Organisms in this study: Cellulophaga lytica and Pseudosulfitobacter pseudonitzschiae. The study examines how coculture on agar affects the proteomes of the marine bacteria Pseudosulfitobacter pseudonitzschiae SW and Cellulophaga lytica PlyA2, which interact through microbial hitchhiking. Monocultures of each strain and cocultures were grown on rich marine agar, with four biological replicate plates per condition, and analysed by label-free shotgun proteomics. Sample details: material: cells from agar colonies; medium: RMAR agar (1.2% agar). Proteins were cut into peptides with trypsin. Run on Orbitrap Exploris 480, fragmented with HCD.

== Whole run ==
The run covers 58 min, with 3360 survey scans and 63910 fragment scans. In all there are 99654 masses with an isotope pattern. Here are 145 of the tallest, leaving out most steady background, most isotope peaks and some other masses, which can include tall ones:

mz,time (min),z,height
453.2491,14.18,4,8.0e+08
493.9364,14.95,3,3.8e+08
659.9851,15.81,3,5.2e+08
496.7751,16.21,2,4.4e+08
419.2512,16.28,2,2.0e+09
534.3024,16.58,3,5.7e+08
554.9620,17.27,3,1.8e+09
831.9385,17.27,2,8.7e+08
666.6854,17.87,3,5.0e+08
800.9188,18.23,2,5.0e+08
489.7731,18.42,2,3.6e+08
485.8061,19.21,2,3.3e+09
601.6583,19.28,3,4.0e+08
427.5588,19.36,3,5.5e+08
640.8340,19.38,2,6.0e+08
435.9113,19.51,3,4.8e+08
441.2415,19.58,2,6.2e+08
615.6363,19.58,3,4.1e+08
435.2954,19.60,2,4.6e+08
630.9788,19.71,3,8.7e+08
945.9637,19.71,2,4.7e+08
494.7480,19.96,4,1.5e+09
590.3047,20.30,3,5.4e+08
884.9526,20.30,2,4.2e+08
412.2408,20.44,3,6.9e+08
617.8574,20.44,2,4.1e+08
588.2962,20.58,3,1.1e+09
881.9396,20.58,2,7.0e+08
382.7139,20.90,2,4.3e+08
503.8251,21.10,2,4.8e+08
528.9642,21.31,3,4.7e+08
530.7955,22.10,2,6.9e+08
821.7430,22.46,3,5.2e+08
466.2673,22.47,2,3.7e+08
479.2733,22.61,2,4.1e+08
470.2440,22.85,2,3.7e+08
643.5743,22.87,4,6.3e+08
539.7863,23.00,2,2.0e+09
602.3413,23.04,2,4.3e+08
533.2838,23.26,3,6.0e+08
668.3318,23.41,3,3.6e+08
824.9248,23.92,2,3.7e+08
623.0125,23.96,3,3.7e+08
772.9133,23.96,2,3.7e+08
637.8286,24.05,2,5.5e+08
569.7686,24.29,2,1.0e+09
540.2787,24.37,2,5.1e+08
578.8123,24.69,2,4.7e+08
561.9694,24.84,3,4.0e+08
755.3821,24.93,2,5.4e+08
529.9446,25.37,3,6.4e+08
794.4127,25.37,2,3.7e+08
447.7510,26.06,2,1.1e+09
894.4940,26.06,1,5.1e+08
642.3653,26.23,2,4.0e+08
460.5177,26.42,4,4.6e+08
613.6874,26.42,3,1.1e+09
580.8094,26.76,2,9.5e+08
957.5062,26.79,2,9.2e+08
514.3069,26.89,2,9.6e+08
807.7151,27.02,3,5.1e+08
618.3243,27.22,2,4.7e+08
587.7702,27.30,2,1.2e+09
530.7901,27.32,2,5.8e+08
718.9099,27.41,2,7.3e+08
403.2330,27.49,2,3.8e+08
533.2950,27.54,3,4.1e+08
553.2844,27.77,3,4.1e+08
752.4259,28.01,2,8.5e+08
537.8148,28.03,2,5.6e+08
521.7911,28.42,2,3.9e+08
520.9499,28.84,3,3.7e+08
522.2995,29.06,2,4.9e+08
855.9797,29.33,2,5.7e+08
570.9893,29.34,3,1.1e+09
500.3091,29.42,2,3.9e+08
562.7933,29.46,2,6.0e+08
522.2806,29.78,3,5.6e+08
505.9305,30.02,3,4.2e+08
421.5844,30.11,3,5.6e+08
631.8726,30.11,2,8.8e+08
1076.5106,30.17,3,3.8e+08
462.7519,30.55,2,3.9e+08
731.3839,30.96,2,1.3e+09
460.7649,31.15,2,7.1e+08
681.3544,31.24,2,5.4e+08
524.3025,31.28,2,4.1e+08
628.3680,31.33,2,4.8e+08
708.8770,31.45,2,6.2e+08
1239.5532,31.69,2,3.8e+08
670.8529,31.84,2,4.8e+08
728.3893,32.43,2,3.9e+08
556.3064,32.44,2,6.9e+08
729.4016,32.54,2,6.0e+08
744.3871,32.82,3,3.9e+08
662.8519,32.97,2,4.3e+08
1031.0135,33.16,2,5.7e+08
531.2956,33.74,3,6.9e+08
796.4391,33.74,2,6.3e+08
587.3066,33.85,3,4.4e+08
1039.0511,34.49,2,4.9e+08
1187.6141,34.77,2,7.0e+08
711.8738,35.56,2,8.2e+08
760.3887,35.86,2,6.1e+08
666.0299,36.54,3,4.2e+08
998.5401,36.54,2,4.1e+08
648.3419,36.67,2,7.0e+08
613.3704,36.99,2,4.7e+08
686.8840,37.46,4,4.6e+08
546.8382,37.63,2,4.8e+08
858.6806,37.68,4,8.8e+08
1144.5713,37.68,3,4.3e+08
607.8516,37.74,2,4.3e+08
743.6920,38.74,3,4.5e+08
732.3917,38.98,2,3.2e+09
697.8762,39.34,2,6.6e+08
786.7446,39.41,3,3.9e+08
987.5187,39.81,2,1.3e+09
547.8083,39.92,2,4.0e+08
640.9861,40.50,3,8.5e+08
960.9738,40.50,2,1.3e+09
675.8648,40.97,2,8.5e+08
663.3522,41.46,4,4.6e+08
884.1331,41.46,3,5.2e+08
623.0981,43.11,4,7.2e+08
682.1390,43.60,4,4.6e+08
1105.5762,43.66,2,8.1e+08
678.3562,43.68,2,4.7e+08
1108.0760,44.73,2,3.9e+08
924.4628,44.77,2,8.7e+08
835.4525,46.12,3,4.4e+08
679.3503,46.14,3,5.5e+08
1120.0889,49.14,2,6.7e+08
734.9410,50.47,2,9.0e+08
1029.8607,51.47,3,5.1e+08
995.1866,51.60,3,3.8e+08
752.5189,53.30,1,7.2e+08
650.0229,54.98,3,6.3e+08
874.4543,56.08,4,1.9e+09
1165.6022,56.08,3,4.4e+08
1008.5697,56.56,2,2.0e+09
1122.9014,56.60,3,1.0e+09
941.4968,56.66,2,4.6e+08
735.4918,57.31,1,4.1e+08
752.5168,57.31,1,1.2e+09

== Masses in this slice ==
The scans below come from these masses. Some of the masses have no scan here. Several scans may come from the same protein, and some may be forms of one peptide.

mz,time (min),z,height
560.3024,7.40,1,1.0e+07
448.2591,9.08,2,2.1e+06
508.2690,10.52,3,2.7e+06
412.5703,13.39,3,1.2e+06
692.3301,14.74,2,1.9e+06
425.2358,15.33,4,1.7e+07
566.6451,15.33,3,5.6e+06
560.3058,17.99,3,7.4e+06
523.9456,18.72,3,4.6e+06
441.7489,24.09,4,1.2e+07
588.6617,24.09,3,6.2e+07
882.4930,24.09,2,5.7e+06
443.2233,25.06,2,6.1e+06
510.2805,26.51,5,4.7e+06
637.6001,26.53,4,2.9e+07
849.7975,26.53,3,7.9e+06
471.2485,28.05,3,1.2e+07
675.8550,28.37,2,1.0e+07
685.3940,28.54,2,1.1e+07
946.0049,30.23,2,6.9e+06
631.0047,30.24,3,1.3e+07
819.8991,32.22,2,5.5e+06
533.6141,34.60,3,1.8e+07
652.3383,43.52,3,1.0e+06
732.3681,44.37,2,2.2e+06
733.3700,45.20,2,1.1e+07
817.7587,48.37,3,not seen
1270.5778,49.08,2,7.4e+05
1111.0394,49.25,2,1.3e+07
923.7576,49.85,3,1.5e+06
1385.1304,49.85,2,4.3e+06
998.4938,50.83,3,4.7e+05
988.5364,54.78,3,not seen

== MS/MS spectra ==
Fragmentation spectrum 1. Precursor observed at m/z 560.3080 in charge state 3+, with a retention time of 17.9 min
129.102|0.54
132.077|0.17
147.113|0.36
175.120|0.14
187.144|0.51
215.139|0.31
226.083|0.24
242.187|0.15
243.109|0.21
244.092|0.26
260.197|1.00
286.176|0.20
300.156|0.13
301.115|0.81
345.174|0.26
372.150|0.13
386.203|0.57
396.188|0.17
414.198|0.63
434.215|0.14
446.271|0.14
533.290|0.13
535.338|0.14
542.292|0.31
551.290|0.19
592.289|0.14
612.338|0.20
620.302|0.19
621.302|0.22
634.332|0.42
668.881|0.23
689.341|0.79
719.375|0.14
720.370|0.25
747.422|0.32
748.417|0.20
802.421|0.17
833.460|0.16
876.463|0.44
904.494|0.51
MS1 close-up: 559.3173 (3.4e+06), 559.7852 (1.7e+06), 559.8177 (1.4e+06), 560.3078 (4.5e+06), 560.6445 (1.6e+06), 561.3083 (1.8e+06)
Best hit: ENVIVGHKIPAGTGMR
Match confidence: 90%
From: DNA-directed RNA polymerase subunit beta' (rpoC, F0RA29)
Labelled peaks: 175.120 y1 | 592.289 y6 | 689.341 y7 | 345.174 y7²⁺ | 802.421 y8 | 668.881 y13²⁺ | 244.092 b2 | 612.338 b6 | 226.083 b2-H2O

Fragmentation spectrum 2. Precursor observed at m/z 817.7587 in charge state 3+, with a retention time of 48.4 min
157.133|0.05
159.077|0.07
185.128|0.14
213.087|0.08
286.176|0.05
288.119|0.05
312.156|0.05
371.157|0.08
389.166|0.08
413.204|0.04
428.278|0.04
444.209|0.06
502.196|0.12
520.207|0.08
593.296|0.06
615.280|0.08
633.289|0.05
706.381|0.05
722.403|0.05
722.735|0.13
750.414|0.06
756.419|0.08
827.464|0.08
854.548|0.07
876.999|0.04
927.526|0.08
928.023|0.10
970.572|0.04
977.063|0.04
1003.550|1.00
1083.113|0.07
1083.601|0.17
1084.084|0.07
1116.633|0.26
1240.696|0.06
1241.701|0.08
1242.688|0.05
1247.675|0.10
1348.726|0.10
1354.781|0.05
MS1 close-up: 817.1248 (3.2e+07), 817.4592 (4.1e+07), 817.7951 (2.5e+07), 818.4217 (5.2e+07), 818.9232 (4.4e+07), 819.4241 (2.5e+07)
Best hit: no peptide assigned
A peptide near this m/z would explain some peaks: SAETMLPTVISMLDK (2+), giving 159.077 b2 | 288.119 b3 | 389.166 b4 | 520.207 b5 | 593.296 y5 | 633.289 b6 | 706.381 y6 | 1003.550 y9 | 1116.633 y10 | 1247.675 y11 | 1348.726 y12

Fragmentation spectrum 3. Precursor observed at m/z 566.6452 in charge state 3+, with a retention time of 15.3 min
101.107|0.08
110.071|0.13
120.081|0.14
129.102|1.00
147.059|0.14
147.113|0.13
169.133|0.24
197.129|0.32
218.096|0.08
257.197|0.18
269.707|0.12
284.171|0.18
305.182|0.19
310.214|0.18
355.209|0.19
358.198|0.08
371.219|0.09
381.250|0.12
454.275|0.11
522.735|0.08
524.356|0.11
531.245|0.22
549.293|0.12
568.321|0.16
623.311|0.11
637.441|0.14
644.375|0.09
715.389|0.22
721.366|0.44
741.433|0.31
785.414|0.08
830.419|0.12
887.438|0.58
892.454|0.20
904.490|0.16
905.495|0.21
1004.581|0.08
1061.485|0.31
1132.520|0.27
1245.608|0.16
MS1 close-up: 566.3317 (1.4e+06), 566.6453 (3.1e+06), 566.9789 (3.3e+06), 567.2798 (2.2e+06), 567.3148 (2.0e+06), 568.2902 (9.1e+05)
Best hit: KKPVIAC[+71.0371]GDFNVAHK
Match confidence: 90%
From: Exodeoxyribonuclease III Xth (Celly_0293, F0RHL9)
Labelled peaks: 147.113 y1 | 284.171 y2 | 355.209 y3 | 454.275 y4 | 568.321 y5 | 715.389 y6 | 358.198 y6²⁺ | 830.419 y7 | 887.438 y8 | 1061.485 y9 | 531.245 y9²⁺ | 1132.520 y10 | 1245.608 y11 | 623.311 y11²⁺ | 721.366 y13²⁺ | 785.414 y14²⁺ | 257.197 b2 | 129.102 b2²⁺ | 637.441 b6 | 522.735 y9-NH3²⁺ | 101.107 a1 | 169.133 int. PV-CO | 197.129 int. PV | 310.214 int. PVI | 381.250 int. PVIA | 110.071 imm. H | 120.081 imm. F

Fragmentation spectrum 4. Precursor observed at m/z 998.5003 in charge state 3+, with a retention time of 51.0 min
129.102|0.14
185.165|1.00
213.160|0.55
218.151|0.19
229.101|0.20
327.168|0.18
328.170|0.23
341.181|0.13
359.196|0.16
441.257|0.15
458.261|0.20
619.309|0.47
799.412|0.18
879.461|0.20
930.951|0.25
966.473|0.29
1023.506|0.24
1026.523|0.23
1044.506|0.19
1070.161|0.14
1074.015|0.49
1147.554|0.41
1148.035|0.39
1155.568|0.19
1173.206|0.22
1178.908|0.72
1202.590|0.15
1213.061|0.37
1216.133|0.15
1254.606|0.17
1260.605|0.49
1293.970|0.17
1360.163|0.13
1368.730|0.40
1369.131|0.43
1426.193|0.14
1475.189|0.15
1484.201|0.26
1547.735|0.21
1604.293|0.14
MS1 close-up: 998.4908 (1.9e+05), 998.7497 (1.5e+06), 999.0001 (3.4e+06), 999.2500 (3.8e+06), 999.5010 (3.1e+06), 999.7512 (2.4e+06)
Best hit: unknown
A peptide near this m/z would explain some peaks: IVSSAPMVIKDDPTLMFTNAGMNQFKEFFLGNTEAK (4+), giving 213.160 b2 | 218.151 y2 | 458.261 b5 | 619.309 y6 | 879.461 y8 | 1026.523 y9 | 1155.568 y10

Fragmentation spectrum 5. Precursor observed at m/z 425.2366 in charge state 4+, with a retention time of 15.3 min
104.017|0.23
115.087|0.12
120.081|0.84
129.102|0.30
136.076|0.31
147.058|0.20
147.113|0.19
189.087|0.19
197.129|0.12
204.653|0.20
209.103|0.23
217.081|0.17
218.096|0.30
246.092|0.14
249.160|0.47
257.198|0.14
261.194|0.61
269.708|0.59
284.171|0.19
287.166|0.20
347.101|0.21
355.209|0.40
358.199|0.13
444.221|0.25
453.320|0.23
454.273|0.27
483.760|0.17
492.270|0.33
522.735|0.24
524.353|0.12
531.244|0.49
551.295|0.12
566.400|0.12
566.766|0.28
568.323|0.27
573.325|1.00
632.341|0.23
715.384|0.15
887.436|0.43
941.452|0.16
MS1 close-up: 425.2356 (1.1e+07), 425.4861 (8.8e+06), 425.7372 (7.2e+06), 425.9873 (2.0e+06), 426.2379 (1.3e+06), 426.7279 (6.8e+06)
The same neutral mass as scan 3, in a different charge state and at about the same time. Recurring here: that scan's y2, y3, y4, y5, y6, y6²⁺, y8 and y9²⁺.
Best hit: KKPVIAC[+71.0371]GDFNVAHK
Match confidence: 90%
From: Exodeoxyribonuclease III Xth (Celly_0293, F0RHL9)
Labelled peaks: 147.113 y1 | 284.171 y2 | 355.209 y3 | 454.273 y4 | 568.323 y5 | 715.384 y6 | 358.199 y6²⁺ | 887.436 y8 | 444.221 y8²⁺ | 531.244 y9²⁺ | 566.766 y10²⁺ | 257.198 b2 | 129.102 b2²⁺ | 453.320 b4 | 566.400 b5 | 492.270 b9²⁺ | 551.295 y5-NH3 | 522.735 y9-NH3²⁺ | 483.760 b9-NH3²⁺ | 197.129 int. PV | 209.103 int. AH | 218.096 int. AC[+71.0371]-CO | 246.092 int. AC[+71.0371] | 347.101 int. C[+71.0371]GD | 120.081 imm. F

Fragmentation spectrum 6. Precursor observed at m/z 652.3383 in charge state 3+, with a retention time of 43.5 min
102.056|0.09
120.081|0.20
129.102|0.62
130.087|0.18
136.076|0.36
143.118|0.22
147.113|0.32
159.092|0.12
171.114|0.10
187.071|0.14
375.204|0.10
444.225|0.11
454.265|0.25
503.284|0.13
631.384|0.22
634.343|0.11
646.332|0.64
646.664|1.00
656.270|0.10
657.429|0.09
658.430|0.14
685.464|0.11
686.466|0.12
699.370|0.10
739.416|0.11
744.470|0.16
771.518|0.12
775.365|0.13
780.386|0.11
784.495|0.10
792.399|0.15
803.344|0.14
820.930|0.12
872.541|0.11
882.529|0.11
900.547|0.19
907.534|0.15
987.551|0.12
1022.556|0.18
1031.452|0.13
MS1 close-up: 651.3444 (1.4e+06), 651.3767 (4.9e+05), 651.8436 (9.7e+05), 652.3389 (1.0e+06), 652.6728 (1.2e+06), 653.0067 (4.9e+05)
Best hit: QWDKDFLDYLKNLEK
Match confidence: 99%
From: Exodeoxyribonuclease III Xth (Celly_0293, F0RHL9)
Labelled peaks: 147.113 y1 | 503.284 y4 | 631.384 y5 | 744.470 y6 | 907.534 y7 | 454.265 y7²⁺ | 1022.556 y8 | 699.370 y11²⁺ | 820.930 y13²⁺ | 129.102 y1-H2O | 130.087 y1-NH3 | 656.270 b5-NH3 | 803.344 b6-NH3 | 1031.452 b8-NH3 | 775.365 b12-NH3²⁺ | 646.332 precursor-H2O³⁺ | 646.664 precursor-NH3³⁺ | 102.056 imm. E | 120.081 imm. F | 136.076 imm. Y | 159.092 imm. W

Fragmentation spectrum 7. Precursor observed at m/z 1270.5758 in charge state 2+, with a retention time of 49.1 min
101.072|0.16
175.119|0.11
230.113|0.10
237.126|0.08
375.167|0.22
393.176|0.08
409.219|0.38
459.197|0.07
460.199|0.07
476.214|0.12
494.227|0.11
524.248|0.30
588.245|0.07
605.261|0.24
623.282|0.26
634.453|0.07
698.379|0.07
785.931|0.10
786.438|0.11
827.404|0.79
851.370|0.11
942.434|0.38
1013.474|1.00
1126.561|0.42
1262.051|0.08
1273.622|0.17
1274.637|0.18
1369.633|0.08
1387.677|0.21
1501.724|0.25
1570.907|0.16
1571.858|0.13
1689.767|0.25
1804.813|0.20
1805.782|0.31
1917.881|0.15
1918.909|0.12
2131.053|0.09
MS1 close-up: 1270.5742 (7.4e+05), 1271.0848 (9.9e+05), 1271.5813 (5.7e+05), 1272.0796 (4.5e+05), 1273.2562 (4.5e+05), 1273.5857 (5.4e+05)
Best hit: YTQTEIDGMNNFIADGFVDSFR
Match confidence: 99%
From: Exodeoxyribonuclease III Xth (Celly_0293, F0RHL9)
Labelled peaks: 175.119 y1 | 409.219 y3 | 524.248 y4 | 827.404 y7 | 942.434 y8 | 1013.474 y9 | 1126.561 y10 | 1273.622 y11 | 1387.677 y12 | 1501.724 y13 | 1689.767 y15 | 1804.813 y16 | 1917.881 y17 | 393.176 b3 | 494.227 b4 | 851.370 b7 | 1369.633 y12-H2O | 375.167 b3-H2O | 476.214 b4-H2O | 605.261 b5-H2O | 237.126 a2 | 1262.051 precursor-NH3²⁺ | 230.113 int. TQ | 101.072 imm. Q

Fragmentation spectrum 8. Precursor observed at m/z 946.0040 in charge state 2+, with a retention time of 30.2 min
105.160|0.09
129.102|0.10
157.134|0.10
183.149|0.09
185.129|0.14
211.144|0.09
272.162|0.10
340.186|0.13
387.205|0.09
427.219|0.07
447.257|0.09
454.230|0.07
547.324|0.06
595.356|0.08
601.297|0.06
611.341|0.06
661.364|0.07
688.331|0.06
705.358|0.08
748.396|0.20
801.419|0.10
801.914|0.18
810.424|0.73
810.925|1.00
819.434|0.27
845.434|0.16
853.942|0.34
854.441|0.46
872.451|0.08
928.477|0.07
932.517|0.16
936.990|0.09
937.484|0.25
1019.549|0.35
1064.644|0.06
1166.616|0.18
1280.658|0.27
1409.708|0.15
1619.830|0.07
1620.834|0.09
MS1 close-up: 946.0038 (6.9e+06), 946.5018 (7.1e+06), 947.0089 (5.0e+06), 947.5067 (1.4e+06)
Best hit: ALSPLENFSLASNSANKK
Match confidence: 99%
From: Exodeoxyribonuclease III Xth (Celly_0293, F0RHL9)
Labelled peaks: 547.324 y5 | 661.364 y6 | 748.396 y7 | 819.434 y8 | 932.517 y9 | 1019.549 y10 | 1166.616 y11 | 1280.658 y12 | 1409.708 y13 | 705.358 y13²⁺ | 1619.830 y15 | 810.424 y15²⁺ | 853.942 y16²⁺ | 185.129 b2 | 272.162 b3 | 611.341 b6 | 872.451 b8 | 129.102 y1-H2O | 801.419 y8-H2O | 801.914 y15-NH3²⁺ | 845.434 y16-NH3²⁺ | 854.441 b8-H2O | 157.134 a2 | 936.990 precursor-H2O²⁺ | 937.484 precursor-NH3²⁺ | 183.149 int. PL-CO | 211.144 int. PL | 340.186 int. PLE | 427.219 int. SPLE | 454.230 int. PLEN | 601.297 int. PLENF | 688.331 int. PLENFS | 810.925 y15²⁺+i | 1620.834 y15+i

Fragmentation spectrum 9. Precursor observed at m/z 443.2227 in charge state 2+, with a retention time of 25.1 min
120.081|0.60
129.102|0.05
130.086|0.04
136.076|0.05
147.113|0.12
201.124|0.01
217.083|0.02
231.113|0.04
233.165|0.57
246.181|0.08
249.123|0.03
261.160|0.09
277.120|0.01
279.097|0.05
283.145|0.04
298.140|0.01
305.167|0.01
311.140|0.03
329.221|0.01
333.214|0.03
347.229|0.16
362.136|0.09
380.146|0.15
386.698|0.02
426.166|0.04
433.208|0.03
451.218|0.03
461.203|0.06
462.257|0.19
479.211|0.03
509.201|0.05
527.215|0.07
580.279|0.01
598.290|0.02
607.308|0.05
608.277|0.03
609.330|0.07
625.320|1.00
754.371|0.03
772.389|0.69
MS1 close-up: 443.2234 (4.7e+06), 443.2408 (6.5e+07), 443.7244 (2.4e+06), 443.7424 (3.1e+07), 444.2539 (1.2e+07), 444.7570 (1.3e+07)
Best hit: EFFESVK
Match confidence: 99%
From: Exodeoxyribonuclease III Xth (Celly_0293, F0RHL9)
Labelled peaks: 147.113 y1 | 246.181 y2 | 333.214 y3 | 462.257 y4 | 609.330 y5 | 305.167 y5²⁺ | 277.120 b2 | 129.102 y1-H2O | 130.086 y1-NH3 | 249.123 a2 | 120.081 imm. F

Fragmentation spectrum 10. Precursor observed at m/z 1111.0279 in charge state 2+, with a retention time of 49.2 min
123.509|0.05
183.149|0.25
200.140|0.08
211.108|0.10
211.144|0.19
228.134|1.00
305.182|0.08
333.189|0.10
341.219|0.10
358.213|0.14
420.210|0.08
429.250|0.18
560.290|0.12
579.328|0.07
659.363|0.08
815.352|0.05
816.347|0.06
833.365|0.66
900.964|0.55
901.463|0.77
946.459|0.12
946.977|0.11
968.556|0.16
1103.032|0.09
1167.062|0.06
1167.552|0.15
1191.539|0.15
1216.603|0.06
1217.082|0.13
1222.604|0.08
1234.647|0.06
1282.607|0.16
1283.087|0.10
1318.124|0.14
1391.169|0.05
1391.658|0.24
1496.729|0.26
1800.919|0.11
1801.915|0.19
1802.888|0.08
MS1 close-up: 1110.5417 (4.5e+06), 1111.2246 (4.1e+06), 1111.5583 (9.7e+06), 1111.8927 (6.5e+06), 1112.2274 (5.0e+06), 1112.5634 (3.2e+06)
Best hit: unidentified
A peptide near this m/z would explain some peaks: LNIPIFAMVDTNSDPRPIDYIIPSNDDASK (3+), giving 228.134 b2 | 305.182 y3 | 341.219 b3 | 420.210 y4 | 833.365 y8 | 1800.919 y16

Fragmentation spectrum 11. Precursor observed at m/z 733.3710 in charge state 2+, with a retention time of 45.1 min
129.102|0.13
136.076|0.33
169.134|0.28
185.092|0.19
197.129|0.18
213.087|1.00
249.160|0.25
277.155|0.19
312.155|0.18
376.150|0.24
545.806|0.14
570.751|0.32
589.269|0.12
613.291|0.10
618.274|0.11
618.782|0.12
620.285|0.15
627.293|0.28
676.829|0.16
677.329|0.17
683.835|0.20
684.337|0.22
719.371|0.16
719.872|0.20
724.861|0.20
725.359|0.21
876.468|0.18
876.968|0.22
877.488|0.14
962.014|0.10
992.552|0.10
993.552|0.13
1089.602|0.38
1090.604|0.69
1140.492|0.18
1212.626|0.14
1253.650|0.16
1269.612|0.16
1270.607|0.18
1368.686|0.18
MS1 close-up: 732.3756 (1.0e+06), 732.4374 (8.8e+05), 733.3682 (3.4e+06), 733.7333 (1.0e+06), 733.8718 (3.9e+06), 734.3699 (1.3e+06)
Best hit: unknown

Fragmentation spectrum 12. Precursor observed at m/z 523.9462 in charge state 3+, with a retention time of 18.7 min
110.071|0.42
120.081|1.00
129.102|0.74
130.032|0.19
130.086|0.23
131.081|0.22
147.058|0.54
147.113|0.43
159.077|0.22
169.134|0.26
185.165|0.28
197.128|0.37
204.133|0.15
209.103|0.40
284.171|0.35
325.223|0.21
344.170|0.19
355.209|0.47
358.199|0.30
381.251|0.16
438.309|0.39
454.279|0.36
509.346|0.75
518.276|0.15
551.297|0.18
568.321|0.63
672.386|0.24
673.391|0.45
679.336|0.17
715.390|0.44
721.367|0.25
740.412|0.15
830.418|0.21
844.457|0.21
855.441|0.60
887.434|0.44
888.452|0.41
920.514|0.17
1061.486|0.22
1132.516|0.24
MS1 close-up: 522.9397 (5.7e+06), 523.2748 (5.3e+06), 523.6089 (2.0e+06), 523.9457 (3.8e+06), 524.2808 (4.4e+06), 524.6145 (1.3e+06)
Relative to scan 3, this peptide measures about 128.10 Da lighter. Shared peaks include scan 3's y5, y6, y6²⁺, y7, y8, y9, y10 and y13²⁺. Shifted by that mass: scan 3's b6 to 509.346 (b5 here).
Best hit: KPVIAC[+71.0371]GDFNVAHK
Match confidence: 90%
From: Exodeoxyribonuclease III Xth (Celly_0293, F0RHL9)
Labelled peaks: 147.113 y1 | 284.171 y2 | 355.209 y3 | 454.279 y4 | 568.321 y5 | 715.390 y6 | 358.199 y6²⁺ | 830.418 y7 | 887.434 y8 | 1061.486 y9 | 1132.516 y10 | 721.367 y13²⁺ | 325.223 b3 | 438.309 b4 | 509.346 b5 | 740.412 b7 | 855.441 b8 | 129.102 y1-H2O | 130.086 y1-NH3 | 551.297 y5-NH3 | 518.276 precursor-NH3³⁺ | 169.134 int. PV-CO | 197.128 int. PV | 209.103 int. AH | 381.251 int. PVIA | 110.071 imm. H | 120.081 imm. F

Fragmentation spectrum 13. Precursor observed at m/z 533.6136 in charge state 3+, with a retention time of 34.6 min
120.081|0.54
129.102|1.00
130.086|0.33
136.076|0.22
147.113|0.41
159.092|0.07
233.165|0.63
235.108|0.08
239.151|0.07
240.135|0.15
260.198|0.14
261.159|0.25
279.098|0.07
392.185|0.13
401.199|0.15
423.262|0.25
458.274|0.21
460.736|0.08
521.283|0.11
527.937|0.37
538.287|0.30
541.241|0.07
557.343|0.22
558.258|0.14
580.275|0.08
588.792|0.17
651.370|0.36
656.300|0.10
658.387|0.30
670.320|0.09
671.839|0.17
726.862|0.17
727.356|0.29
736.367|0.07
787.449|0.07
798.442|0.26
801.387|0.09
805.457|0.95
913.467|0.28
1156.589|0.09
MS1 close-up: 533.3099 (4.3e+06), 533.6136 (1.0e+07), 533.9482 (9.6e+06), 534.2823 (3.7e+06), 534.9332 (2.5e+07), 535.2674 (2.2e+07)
Best hit: KQWDKDFLDYLK
Match confidence: 99%
From: Exodeoxyribonuclease III Xth (Celly_0293, F0RHL9)
Labelled peaks: 147.113 y1 | 260.198 y2 | 423.262 y3 | 538.287 y4 | 651.370 y5 | 798.442 y6 | 913.467 y7 | 521.283 y8²⁺ | 1156.589 y9 | 671.839 y10²⁺ | 801.387 b6 | 401.199 b6²⁺ | 588.792 b9²⁺ | 670.320 b10²⁺ | 726.862 b11²⁺ | 129.102 y1-H2O | 130.086 y1-NH3 | 727.356 y11-NH3²⁺ | 239.151 b2-H2O | 240.135 b2-NH3 | 120.081 b2-H2O²⁺ | 541.241 b4-NH3 | 580.275 b9-NH3²⁺ | 527.937 precursor-NH3³⁺ | 279.098 int. DY | 392.185 int. LDY | 136.076 imm. Y | 159.092 imm. W
Another precursor seems to contribute: FIFTVSPVR (2+), giving 261.159 b2 | 458.274 y4 | 557.343 y5 | 658.387 y6 | 805.457 y7

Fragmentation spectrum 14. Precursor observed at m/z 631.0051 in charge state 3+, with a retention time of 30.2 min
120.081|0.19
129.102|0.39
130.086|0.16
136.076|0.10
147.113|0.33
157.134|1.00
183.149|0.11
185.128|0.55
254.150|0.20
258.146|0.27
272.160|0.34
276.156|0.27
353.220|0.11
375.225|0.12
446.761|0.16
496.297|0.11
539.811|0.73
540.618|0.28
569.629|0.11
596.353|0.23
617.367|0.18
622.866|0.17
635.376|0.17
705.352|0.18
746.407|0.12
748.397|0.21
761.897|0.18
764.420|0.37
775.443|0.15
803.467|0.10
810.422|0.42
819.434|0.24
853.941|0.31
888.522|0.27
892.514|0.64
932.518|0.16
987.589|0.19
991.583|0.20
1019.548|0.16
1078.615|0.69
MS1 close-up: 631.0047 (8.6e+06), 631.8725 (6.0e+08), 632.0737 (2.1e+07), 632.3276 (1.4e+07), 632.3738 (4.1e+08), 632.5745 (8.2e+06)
The same neutral mass as scan 8, in a different charge state and at about the same time. Recurring here: scan 8's b3, y7, y8, y9, y10, y13²⁺, y15²⁺ and y16²⁺.
Best hit: ALSPLENFSLASNSANKK
Match confidence: 99%
From: Exodeoxyribonuclease III Xth (Celly_0293, F0RHL9)
Labelled peaks: 147.113 y1 | 748.397 y7 | 819.434 y8 | 932.518 y9 | 1019.548 y10 | 705.352 y13²⁺ | 761.897 y14²⁺ | 810.422 y15²⁺ | 540.618 y15³⁺ | 853.941 y16²⁺ | 569.629 y16³⁺ | 185.128 b2 | 272.160 b3 | 129.102 y1-H2O | 130.086 y1-NH3 | 254.150 b3-H2O | 157.134 a2 | 120.081 imm. F
Another precursor seems to contribute: ALSVKEFLVEK (2+), giving 276.156 y2 | 375.225 y3 | 635.376 y5 | 764.420 y6 | 888.522 b8 | 892.514 y7 | 987.589 b9 | 991.583 y8 | 1078.615 y9

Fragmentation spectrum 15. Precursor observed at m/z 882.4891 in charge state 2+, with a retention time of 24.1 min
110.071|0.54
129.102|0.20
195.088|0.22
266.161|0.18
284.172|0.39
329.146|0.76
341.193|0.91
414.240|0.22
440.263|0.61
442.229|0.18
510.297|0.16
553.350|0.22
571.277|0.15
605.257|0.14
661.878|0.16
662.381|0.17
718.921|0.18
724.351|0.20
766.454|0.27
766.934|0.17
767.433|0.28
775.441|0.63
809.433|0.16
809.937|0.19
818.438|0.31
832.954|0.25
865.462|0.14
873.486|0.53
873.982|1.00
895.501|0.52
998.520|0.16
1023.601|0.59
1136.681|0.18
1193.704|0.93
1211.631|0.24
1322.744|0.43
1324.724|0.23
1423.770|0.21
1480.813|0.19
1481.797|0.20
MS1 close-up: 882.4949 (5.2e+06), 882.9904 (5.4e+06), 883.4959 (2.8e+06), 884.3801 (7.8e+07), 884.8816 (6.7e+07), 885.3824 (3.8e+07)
Best hit: VDNLEGLKENVIVGHK
Match confidence: 99%
From: DNA-directed RNA polymerase subunit beta' (rpoC, F0RA29)
Labelled peaks: 284.172 y2 | 341.193 y3 | 440.263 y4 | 553.350 y5 | 766.454 y7 | 895.501 y8 | 1023.601 y9 | 1136.681 y10 | 1193.704 y11 | 1322.744 y12 | 661.878 y12²⁺ | 775.441 y14²⁺ | 832.954 y15²⁺ | 329.146 b3 | 442.229 b4 | 571.277 b5 | 998.520 b9 | 1211.631 b11 | 1324.724 b12 | 1423.770 b13 | 1480.813 b14 | 809.433 b15²⁺ | 129.102 y1-H2O | 266.161 y2-H2O | 766.934 y14-NH3²⁺ | 724.351 b7-NH3 | 873.486 precursor-H2O²⁺ | 873.982 precursor-NH3²⁺ | 195.088 int. GH | 110.071 imm. H | 662.381 y12²⁺+i | 767.433 y14-NH3²⁺+i | 809.937 b15²⁺+i

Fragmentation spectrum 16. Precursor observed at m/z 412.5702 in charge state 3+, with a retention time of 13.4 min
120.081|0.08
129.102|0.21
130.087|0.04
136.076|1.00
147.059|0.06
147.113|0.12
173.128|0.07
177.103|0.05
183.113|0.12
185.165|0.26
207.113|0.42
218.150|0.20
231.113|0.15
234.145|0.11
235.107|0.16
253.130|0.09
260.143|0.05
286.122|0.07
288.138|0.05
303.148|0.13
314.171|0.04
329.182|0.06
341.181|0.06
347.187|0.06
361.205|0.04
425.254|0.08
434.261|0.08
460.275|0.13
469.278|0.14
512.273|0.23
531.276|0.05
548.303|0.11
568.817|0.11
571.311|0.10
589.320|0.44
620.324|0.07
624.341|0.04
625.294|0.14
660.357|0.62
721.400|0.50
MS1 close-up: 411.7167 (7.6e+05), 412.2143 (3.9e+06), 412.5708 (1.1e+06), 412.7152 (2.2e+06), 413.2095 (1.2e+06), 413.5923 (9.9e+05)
Best hit: no reliable match

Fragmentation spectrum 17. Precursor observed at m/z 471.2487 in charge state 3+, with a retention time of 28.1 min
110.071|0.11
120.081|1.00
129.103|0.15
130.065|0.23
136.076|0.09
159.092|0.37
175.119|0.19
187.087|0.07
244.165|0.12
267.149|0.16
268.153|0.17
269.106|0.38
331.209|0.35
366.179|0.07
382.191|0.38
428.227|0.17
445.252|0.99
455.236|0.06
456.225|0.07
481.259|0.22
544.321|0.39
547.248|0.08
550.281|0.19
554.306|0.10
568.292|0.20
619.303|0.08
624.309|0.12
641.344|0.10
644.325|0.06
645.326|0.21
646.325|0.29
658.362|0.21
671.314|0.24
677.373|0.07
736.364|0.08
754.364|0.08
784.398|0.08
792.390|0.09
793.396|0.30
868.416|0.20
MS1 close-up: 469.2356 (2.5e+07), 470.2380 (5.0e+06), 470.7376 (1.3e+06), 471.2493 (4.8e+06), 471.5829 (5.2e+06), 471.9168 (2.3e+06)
Best hit: MHIVSWNVNGVR
Match confidence: 99%
From: Exodeoxyribonuclease III Xth (Celly_0293, F0RHL9)
Labelled peaks: 175.119 y1 | 331.209 y3 | 445.252 y4 | 544.321 y5 | 658.362 y6 | 269.106 b2 | 382.191 b3 | 481.259 b4 | 568.292 b5 | 754.364 b6 | 868.416 b7 | 428.227 y4-NH3 | 550.281 b5-H2O | 736.364 b6-H2O | 110.071 imm. H | 159.092 imm. W

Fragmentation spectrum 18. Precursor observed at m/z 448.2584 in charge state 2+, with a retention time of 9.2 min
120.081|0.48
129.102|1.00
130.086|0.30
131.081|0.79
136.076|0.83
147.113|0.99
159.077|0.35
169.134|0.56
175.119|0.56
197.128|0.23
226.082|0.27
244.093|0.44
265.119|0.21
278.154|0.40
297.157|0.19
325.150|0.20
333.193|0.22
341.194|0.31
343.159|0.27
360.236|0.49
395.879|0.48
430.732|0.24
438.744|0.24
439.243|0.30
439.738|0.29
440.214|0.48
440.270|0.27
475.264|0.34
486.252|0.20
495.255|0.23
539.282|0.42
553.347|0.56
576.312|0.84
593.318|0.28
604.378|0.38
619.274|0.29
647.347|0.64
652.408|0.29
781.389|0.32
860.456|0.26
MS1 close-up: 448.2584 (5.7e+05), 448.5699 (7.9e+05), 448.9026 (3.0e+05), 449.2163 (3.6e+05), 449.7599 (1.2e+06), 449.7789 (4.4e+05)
Compared with scan 15, this peptide measures about 868.46 Da lighter. Shared peaks include that scan's y3, y4 and y5.
Best hit: ENVIVGHK
Match confidence: 80%
Close rivals: none of these (prob. 20%)
From: DNA-directed RNA polymerase subunit beta' (rpoC, F0RA29), if the peptide is right
Labelled peaks: 147.113 y1 | 341.194 y3 | 440.270 y4 | 553.347 y5 | 652.408 y6 | 244.093 b2 | 343.159 b3 | 129.102 y1-H2O | 130.086 y1-NH3 | 226.082 b2-H2O | 325.150 b3-H2O | 439.243 precursor-H2O²⁺ | 439.738 precursor-NH3²⁺
Another precursor seems to contribute: SAPVENVATDGKR (3+), giving 159.077 b2 | 175.119 y1 | 360.236 y3 | 475.264 y4 | 576.312 y5 | 647.347 y6 | 860.456 y8

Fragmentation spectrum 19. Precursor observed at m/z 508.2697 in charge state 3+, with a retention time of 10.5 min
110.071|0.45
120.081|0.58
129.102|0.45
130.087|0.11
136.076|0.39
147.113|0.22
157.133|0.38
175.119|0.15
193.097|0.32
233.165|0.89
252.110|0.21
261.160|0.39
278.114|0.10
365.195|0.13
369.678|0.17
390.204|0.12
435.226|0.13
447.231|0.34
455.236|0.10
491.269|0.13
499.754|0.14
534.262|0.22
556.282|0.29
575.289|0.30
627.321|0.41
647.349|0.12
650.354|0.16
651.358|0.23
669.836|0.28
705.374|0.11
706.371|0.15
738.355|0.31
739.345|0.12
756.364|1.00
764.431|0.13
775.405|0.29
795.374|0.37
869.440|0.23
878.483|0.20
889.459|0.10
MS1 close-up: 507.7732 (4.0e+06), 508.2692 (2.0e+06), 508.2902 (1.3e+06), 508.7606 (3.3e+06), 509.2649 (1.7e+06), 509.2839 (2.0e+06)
Best hit: AIDLKNDKSNYNK
Match confidence: 65%
Close rivals: none of these (prob. 35%)
From: Exodeoxyribonuclease III Xth (Celly_0293, F0RHL9), if the peptide is right
Labelled peaks: 147.113 y1 | 261.160 y2 | 669.836 y11²⁺ | 129.102 y1-H2O | 130.087 y1-NH3 | 157.133 a2 | 136.076 imm. Y
Another precursor seems to contribute: GYGYQGGASR (2+), giving 175.119 y1 | 278.114 b3 | 447.231 y5 | 575.289 y6 | 738.355 y7 | 795.374 y8

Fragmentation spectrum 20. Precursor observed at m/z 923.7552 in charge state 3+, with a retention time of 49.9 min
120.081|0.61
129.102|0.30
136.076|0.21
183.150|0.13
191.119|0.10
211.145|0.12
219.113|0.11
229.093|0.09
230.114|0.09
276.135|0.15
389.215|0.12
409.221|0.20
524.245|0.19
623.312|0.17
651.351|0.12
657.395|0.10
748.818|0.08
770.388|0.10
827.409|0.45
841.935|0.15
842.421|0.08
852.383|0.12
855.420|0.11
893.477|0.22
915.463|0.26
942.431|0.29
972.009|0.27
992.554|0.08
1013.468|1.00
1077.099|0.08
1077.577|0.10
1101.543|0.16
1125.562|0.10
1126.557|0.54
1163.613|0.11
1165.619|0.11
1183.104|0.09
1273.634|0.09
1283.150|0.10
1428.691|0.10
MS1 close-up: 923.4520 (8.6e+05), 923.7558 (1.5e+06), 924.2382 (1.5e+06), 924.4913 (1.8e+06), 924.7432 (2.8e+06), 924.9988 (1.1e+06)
Compared with scan 7, the neutral mass is about 229.11 Da heavier. Recurring here: scan 7's y3, y4, y7, y8, y9, y10 and y11.
Best hit: TAGYTQTEIDGMNNFIADGFVDSFR
Match confidence: 90%
From: Exodeoxyribonuclease III Xth (Celly_0293, F0RHL9)
Labelled peaks: 409.221 y3 | 524.245 y4 | 623.312 y5 | 770.388 y6 | 827.409 y7 | 942.431 y8 | 1013.468 y9 | 1126.557 y10 | 1273.634 y11 | 230.114 b3 | 852.383 b8 | 229.093 int. NN | 120.081 imm. F | 136.076 imm. Y

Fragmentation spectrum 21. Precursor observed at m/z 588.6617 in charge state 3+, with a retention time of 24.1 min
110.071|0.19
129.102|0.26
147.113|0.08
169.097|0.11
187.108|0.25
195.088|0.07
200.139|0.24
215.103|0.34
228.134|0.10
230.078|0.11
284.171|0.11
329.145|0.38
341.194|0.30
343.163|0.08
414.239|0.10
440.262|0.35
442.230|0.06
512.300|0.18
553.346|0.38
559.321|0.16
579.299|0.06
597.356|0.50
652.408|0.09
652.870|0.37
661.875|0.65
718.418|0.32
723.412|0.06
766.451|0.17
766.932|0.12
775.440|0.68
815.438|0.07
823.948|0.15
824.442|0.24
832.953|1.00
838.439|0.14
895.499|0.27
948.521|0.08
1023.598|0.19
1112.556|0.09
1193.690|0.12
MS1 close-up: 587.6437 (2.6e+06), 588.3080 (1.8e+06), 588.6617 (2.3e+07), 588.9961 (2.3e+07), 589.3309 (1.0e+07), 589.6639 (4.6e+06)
The same neutral mass as scan 15, at another charge and at about the same time. Shared peaks include that scan's y4, y5, y7, y8, y9, y12²⁺, y14²⁺ and y15²⁺.
Best hit: VDNLEGLKENVIVGHK
Match confidence: 99%
From: DNA-directed RNA polymerase subunit beta' (rpoC, F0RA29)
Labelled peaks: 147.113 y1 | 284.171 y2 | 341.194 y3 | 440.262 y4 | 553.346 y5 | 652.408 y6 | 766.451 y7 | 895.499 y8 | 1023.598 y9 | 512.300 y9²⁺ | 597.356 y11²⁺ | 661.875 y12²⁺ | 718.418 y13²⁺ | 775.440 y14²⁺ | 832.953 y15²⁺ | 215.103 b2 | 329.145 b3 | 442.230 b4 | 1112.556 b10 | 129.102 y1-H2O | 652.870 y12-H2O²⁺ | 766.932 y14-NH3²⁺ | 823.948 y15-H2O²⁺ | 824.442 y15-NH3²⁺ | 187.108 a2 | 195.088 int. GH | 200.139 int. NL-CO | 228.134 int. NL | 230.078 int. DN | 343.163 int. DNL | 110.071 imm. H

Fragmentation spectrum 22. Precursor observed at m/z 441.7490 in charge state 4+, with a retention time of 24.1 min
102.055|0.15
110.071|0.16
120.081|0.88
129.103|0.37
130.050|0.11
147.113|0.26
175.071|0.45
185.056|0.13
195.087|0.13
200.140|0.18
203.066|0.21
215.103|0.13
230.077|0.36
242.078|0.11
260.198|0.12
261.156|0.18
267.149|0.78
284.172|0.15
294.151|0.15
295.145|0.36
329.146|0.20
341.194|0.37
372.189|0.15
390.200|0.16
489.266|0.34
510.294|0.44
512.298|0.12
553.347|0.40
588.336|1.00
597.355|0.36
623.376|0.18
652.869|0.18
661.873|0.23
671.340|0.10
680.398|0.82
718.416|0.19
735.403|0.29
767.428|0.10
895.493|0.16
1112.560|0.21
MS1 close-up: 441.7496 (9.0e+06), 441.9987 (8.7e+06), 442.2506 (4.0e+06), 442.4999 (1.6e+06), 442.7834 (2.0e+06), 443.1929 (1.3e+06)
Same neutral mass as scan 15, in a different charge state and at about the same time. The peaks in common include scan 15's b3, y2, y3, y5, y8 and y12²⁺.
Best hit: VDNLEGLKENVIVGHK
Match confidence: 99%
From: DNA-directed RNA polymerase subunit beta' (rpoC, F0RA29)
Labelled peaks: 147.113 y1 | 284.172 y2 | 341.194 y3 | 553.347 y5 | 895.493 y8 | 512.298 y9²⁺ | 597.355 y11²⁺ | 661.873 y12²⁺ | 718.416 y13²⁺ | 215.103 b2 | 329.146 b3 | 1112.560 b10 | 129.103 y1-H2O | 652.869 y12-H2O²⁺ | 372.189 int. KEN | 102.055 imm. E | 110.071 imm. H

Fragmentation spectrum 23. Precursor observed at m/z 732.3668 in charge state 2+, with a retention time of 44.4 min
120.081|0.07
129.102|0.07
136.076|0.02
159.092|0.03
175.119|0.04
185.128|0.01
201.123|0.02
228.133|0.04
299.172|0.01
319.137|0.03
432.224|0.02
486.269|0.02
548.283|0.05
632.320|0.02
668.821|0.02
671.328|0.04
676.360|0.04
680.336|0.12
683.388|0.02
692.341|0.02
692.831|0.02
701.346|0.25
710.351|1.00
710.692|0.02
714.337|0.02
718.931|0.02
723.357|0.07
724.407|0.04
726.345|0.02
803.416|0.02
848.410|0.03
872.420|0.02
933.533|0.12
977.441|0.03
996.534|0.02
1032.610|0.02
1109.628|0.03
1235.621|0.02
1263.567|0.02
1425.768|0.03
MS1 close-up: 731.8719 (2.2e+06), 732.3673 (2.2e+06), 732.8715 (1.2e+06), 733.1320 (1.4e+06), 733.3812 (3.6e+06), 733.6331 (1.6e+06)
Best hit: no confident match

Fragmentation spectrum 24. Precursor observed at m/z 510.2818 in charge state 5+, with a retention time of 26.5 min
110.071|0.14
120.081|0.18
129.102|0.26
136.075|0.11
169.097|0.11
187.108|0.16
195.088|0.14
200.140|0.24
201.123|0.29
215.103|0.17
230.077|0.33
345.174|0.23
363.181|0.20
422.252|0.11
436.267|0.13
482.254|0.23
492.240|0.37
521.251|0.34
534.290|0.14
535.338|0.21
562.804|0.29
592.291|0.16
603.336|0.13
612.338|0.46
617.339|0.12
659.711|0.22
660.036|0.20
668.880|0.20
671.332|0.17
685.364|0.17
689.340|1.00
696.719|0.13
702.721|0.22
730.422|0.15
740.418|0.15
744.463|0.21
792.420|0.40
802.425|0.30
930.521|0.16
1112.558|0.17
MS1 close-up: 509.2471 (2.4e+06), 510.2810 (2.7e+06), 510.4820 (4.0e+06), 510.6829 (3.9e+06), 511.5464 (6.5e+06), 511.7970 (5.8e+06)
Against scan 22, the neutral mass is about 783.41 Da heavier. Shared peaks include that scan's b2 and b10. Shifted by that mass: scan 22's y1 to 930.521 (y9 here).
Best hit: VDNLEGLKENVIVGHKIPAGTGMR
Match confidence: 99%
From: DNA-directed RNA polymerase subunit beta' (rpoC, F0RA29)
Labelled peaks: 363.181 y3 | 521.251 y5 | 592.291 y6 | 689.340 y7 | 345.174 y7²⁺ | 802.425 y8 | 930.521 y9 | 534.290 y10²⁺ | 562.804 y11²⁺ | 612.338 y12²⁺ | 668.880 y13²⁺ | 659.711 y19³⁺ | 702.721 y20³⁺ | 740.418 y21³⁺ | 215.103 b2 | 1112.558 b10 | 671.332 y7-H2O | 603.336 y12-H2O²⁺ | 187.108 a2 | 169.097 int. PA | 195.088 int. GH | 230.077 int. DN | 422.252 int. VGHK | 436.267 int. GHKI | 110.071 imm. H

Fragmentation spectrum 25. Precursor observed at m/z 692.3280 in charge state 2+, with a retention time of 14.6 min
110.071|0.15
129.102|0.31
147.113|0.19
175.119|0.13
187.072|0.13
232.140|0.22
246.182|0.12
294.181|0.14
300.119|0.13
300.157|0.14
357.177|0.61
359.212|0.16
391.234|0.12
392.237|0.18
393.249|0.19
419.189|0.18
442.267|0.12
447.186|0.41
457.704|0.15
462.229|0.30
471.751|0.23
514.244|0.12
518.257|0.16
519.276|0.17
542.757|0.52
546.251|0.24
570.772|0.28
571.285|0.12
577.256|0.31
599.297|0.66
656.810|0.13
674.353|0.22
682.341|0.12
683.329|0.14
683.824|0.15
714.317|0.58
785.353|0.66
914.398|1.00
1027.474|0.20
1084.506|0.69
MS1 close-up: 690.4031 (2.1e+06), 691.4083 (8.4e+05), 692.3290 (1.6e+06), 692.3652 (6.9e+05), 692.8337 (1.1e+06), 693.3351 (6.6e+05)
Best hit: ADIGIEAHDTEGR
Match confidence: 99%
From: Exodeoxyribonuclease III Xth (Celly_0293, F0RHL9)
Labelled peaks: 175.119 y1 | 232.140 y2 | 462.229 y4 | 577.256 y5 | 714.317 y6 | 785.353 y7 | 914.398 y8 | 457.704 y8²⁺ | 1027.474 y9 | 514.244 y9²⁺ | 1084.506 y10 | 542.757 y10²⁺ | 656.810 y12²⁺ | 187.072 b2 | 300.157 b3 | 357.177 b4 | 599.297 b6 | 683.329 precursor-H2O²⁺ | 683.824 precursor-NH3²⁺ | 110.071 imm. H

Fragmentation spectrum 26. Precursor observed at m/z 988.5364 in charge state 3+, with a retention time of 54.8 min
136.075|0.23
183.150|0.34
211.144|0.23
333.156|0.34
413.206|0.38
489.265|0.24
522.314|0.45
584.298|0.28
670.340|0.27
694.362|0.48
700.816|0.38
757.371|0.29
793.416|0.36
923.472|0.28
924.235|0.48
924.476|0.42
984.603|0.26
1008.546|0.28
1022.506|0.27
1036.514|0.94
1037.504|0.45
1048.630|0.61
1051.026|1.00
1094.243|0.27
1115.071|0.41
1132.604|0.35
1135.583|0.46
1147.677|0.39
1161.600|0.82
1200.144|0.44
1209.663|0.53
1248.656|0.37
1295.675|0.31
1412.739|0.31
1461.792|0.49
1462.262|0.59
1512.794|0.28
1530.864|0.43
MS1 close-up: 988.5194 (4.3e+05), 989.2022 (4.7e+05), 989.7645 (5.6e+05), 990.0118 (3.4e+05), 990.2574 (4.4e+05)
Best hit: no reliable match

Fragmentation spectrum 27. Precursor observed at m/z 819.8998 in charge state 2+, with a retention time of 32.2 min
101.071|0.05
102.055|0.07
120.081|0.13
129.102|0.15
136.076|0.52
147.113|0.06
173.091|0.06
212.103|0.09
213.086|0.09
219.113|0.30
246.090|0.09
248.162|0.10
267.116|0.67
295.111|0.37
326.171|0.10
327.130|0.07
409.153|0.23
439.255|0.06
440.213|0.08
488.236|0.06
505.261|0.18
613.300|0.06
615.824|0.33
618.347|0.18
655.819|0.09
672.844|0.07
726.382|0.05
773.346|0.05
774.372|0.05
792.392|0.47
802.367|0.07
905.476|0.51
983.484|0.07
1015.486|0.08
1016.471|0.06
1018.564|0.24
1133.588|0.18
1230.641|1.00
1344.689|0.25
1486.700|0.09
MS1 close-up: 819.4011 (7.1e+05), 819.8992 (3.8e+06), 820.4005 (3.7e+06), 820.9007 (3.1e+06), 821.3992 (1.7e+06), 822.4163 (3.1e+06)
Best hit: YMNPDILC[+71.0371]IQETK
Match confidence: 90%
From: Exodeoxyribonuclease III Xth (Celly_0293, F0RHL9)
Labelled peaks: 147.113 y1 | 248.162 y2 | 505.261 y4 | 618.347 y5 | 792.392 y6 | 905.476 y7 | 1018.564 y8 | 1133.588 y9 | 1230.641 y10 | 615.824 y10²⁺ | 1344.689 y11 | 672.844 y11²⁺ | 295.111 b2 | 409.153 b3 | 129.102 y1-H2O | 488.236 y4-NH3 | 267.116 a2 | 212.103 int. NP | 213.086 int. PD | 246.090 int. MN | 326.171 int. PDI | 327.130 int. NPD | 439.255 int. PDIL | 440.213 int. NPDI | 613.300 int. PDILC[+71.0371] | 726.382 int. PDILC[+71.0371]I | 101.071 imm. Q | 102.055 imm. E | 136.076 imm. Y

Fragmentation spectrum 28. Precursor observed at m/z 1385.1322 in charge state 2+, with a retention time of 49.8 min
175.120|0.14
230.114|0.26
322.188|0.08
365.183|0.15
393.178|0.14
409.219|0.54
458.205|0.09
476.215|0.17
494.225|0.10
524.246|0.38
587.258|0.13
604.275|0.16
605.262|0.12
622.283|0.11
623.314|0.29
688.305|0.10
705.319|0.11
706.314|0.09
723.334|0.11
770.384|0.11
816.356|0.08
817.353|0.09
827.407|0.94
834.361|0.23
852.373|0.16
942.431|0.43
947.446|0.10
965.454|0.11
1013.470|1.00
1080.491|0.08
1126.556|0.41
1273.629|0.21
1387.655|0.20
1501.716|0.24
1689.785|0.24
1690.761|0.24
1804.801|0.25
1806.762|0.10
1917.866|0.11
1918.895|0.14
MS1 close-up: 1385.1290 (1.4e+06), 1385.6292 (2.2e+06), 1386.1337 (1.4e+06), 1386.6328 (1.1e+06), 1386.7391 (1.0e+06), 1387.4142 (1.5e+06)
Same neutral mass as scan 20, in a different charge state and at about the same time. Shared peaks include that scan's y4, y5, y6, y7, y8, y9, y10 and y11.
Best hit: TAGYTQTEIDGMNNFIADGFVDSFR
Match confidence: 99%
From: Exodeoxyribonuclease III Xth (Celly_0293, F0RHL9)
Labelled peaks: 175.120 y1 | 322.188 y2 | 409.219 y3 | 524.246 y4 | 623.314 y5 | 770.384 y6 | 827.407 y7 | 942.431 y8 | 1013.470 y9 | 1126.556 y10 | 1273.629 y11 | 1387.655 y12 | 1501.716 y13 | 1689.785 y15 | 1804.801 y16 | 1917.866 y17 | 230.114 b3 | 393.178 b4 | 494.225 b5 | 622.283 b6 | 723.334 b7 | 852.373 b8 | 965.454 b9 | 1080.491 b10 | 476.215 b5-H2O | 604.275 b6-H2O | 605.262 b6-NH3 | 705.319 b7-H2O | 706.314 b7-NH3 | 834.361 b8-H2O | 947.446 b9-H2O | 365.183 a4

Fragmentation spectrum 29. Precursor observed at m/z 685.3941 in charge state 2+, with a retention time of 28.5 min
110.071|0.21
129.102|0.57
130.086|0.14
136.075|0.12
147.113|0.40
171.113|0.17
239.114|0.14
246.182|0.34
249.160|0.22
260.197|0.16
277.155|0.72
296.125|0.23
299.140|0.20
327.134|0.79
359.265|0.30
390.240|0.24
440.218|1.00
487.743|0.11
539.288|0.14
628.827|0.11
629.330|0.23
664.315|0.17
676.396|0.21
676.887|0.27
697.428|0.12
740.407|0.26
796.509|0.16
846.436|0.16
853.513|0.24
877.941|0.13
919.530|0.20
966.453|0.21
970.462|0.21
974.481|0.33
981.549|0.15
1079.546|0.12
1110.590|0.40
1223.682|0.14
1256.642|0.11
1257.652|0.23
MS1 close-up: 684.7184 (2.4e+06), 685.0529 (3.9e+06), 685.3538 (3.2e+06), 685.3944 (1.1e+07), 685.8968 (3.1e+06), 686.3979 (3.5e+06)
Best hit: NRENLLLQELK
Match confidence: 75%
Close rivals: none of these (prob. 25%)
Labelled peaks: 147.113 y1 | 260.197 y2 | 740.407 b6 | 981.549 b8 | 1110.590 b9 | 1223.682 b10 | 129.102 y1-H2O | 130.086 y1-NH3 | 676.887 precursor-NH3²⁺

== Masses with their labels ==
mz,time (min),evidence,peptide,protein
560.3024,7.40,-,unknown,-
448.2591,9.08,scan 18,ENVIVGHK (uncertain),"rpoC, if the peptide is right"
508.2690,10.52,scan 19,AIDLKNDKSNYNK (uncertain),"Exodeoxyribonuclease III Xth (F0RHL9), if the peptide is right"
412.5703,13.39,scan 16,unknown,-
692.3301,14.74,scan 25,ADIGIEAHDTEGR,Exodeoxyribonuclease III Xth (F0RHL9)
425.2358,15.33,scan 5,KKPVIAC[+71.0371]GDFNVAHK,Exodeoxyribonuclease III Xth (F0RHL9)
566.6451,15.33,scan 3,KKPVIAC[+71.0371]GDFNVAHK,Exodeoxyribonuclease III Xth (F0RHL9)
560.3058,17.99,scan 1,ENVIVGHKIPAGTGMR,rpoC
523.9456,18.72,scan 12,KPVIAC[+71.0371]GDFNVAHK,Exodeoxyribonuclease III Xth (F0RHL9)
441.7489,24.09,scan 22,VDNLEGLKENVIVGHK,rpoC
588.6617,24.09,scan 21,VDNLEGLKENVIVGHK,rpoC
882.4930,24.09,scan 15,VDNLEGLKENVIVGHK,rpoC
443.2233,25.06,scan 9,EFFESVK,Exodeoxyribonuclease III Xth (F0RHL9)
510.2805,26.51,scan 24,VDNLEGLKENVIVGHKIPAGTGMR,rpoC
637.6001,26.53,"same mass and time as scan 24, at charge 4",VDNLEGLKENVIVGHKIPAGTGMR,rpoC
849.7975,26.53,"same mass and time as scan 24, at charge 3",VDNLEGLKENVIVGHKIPAGTGMR,rpoC
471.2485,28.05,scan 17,MHIVSWNVNGVR,Exodeoxyribonuclease III Xth (F0RHL9)
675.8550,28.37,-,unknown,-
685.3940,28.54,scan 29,NRENLLLQELK (uncertain),-
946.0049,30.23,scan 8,ALSPLENFSLASNSANKK,Exodeoxyribonuclease III Xth (F0RHL9)
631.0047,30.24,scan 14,ALSPLENFSLASNSANKK,Exodeoxyribonuclease III Xth (F0RHL9)
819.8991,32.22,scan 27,YMNPDILC[+71.0371]IQETK,Exodeoxyribonuclease III Xth (F0RHL9)
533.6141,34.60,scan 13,KQWDKDFLDYLK,Exodeoxyribonuclease III Xth (F0RHL9)
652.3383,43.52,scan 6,QWDKDFLDYLKNLEK,Exodeoxyribonuclease III Xth (F0RHL9)
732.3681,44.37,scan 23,unknown,-
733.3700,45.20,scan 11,unknown,-
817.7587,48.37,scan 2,unknown,-
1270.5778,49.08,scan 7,YTQTEIDGMNNFIADGFVDSFR,Exodeoxyribonuclease III Xth (F0RHL9)
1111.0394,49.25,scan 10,unknown,-
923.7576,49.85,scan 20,TAGYTQTEIDGMNNFIADGFVDSFR,Exodeoxyribonuclease III Xth (F0RHL9)
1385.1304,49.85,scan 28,TAGYTQTEIDGMNNFIADGFVDSFR,Exodeoxyribonuclease III Xth (F0RHL9)
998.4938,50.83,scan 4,unknown,-
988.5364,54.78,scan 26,unknown,-

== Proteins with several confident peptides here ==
- Scans 1, 15, 21, 22 and 24: 3 peptides of DNA-directed RNA polymerase subunit beta' (rpoC, F0RA29). These scans cover residues 1384-1407 of its 1432 residues. Scan 18 may belong here too.
- Scans 3, 5, 6, 7, 8, 9, 12, 13, 14, 17, 20, 25, 27 and 28: 11 peptides of Exodeoxyribonuclease III Xth (Celly_0293, F0RHL9). These scans cover residues 1-12, 18-37, 46-63, 81-93, 123-153 and 167-191 of its 254 residues. Scan 19 may belong here too.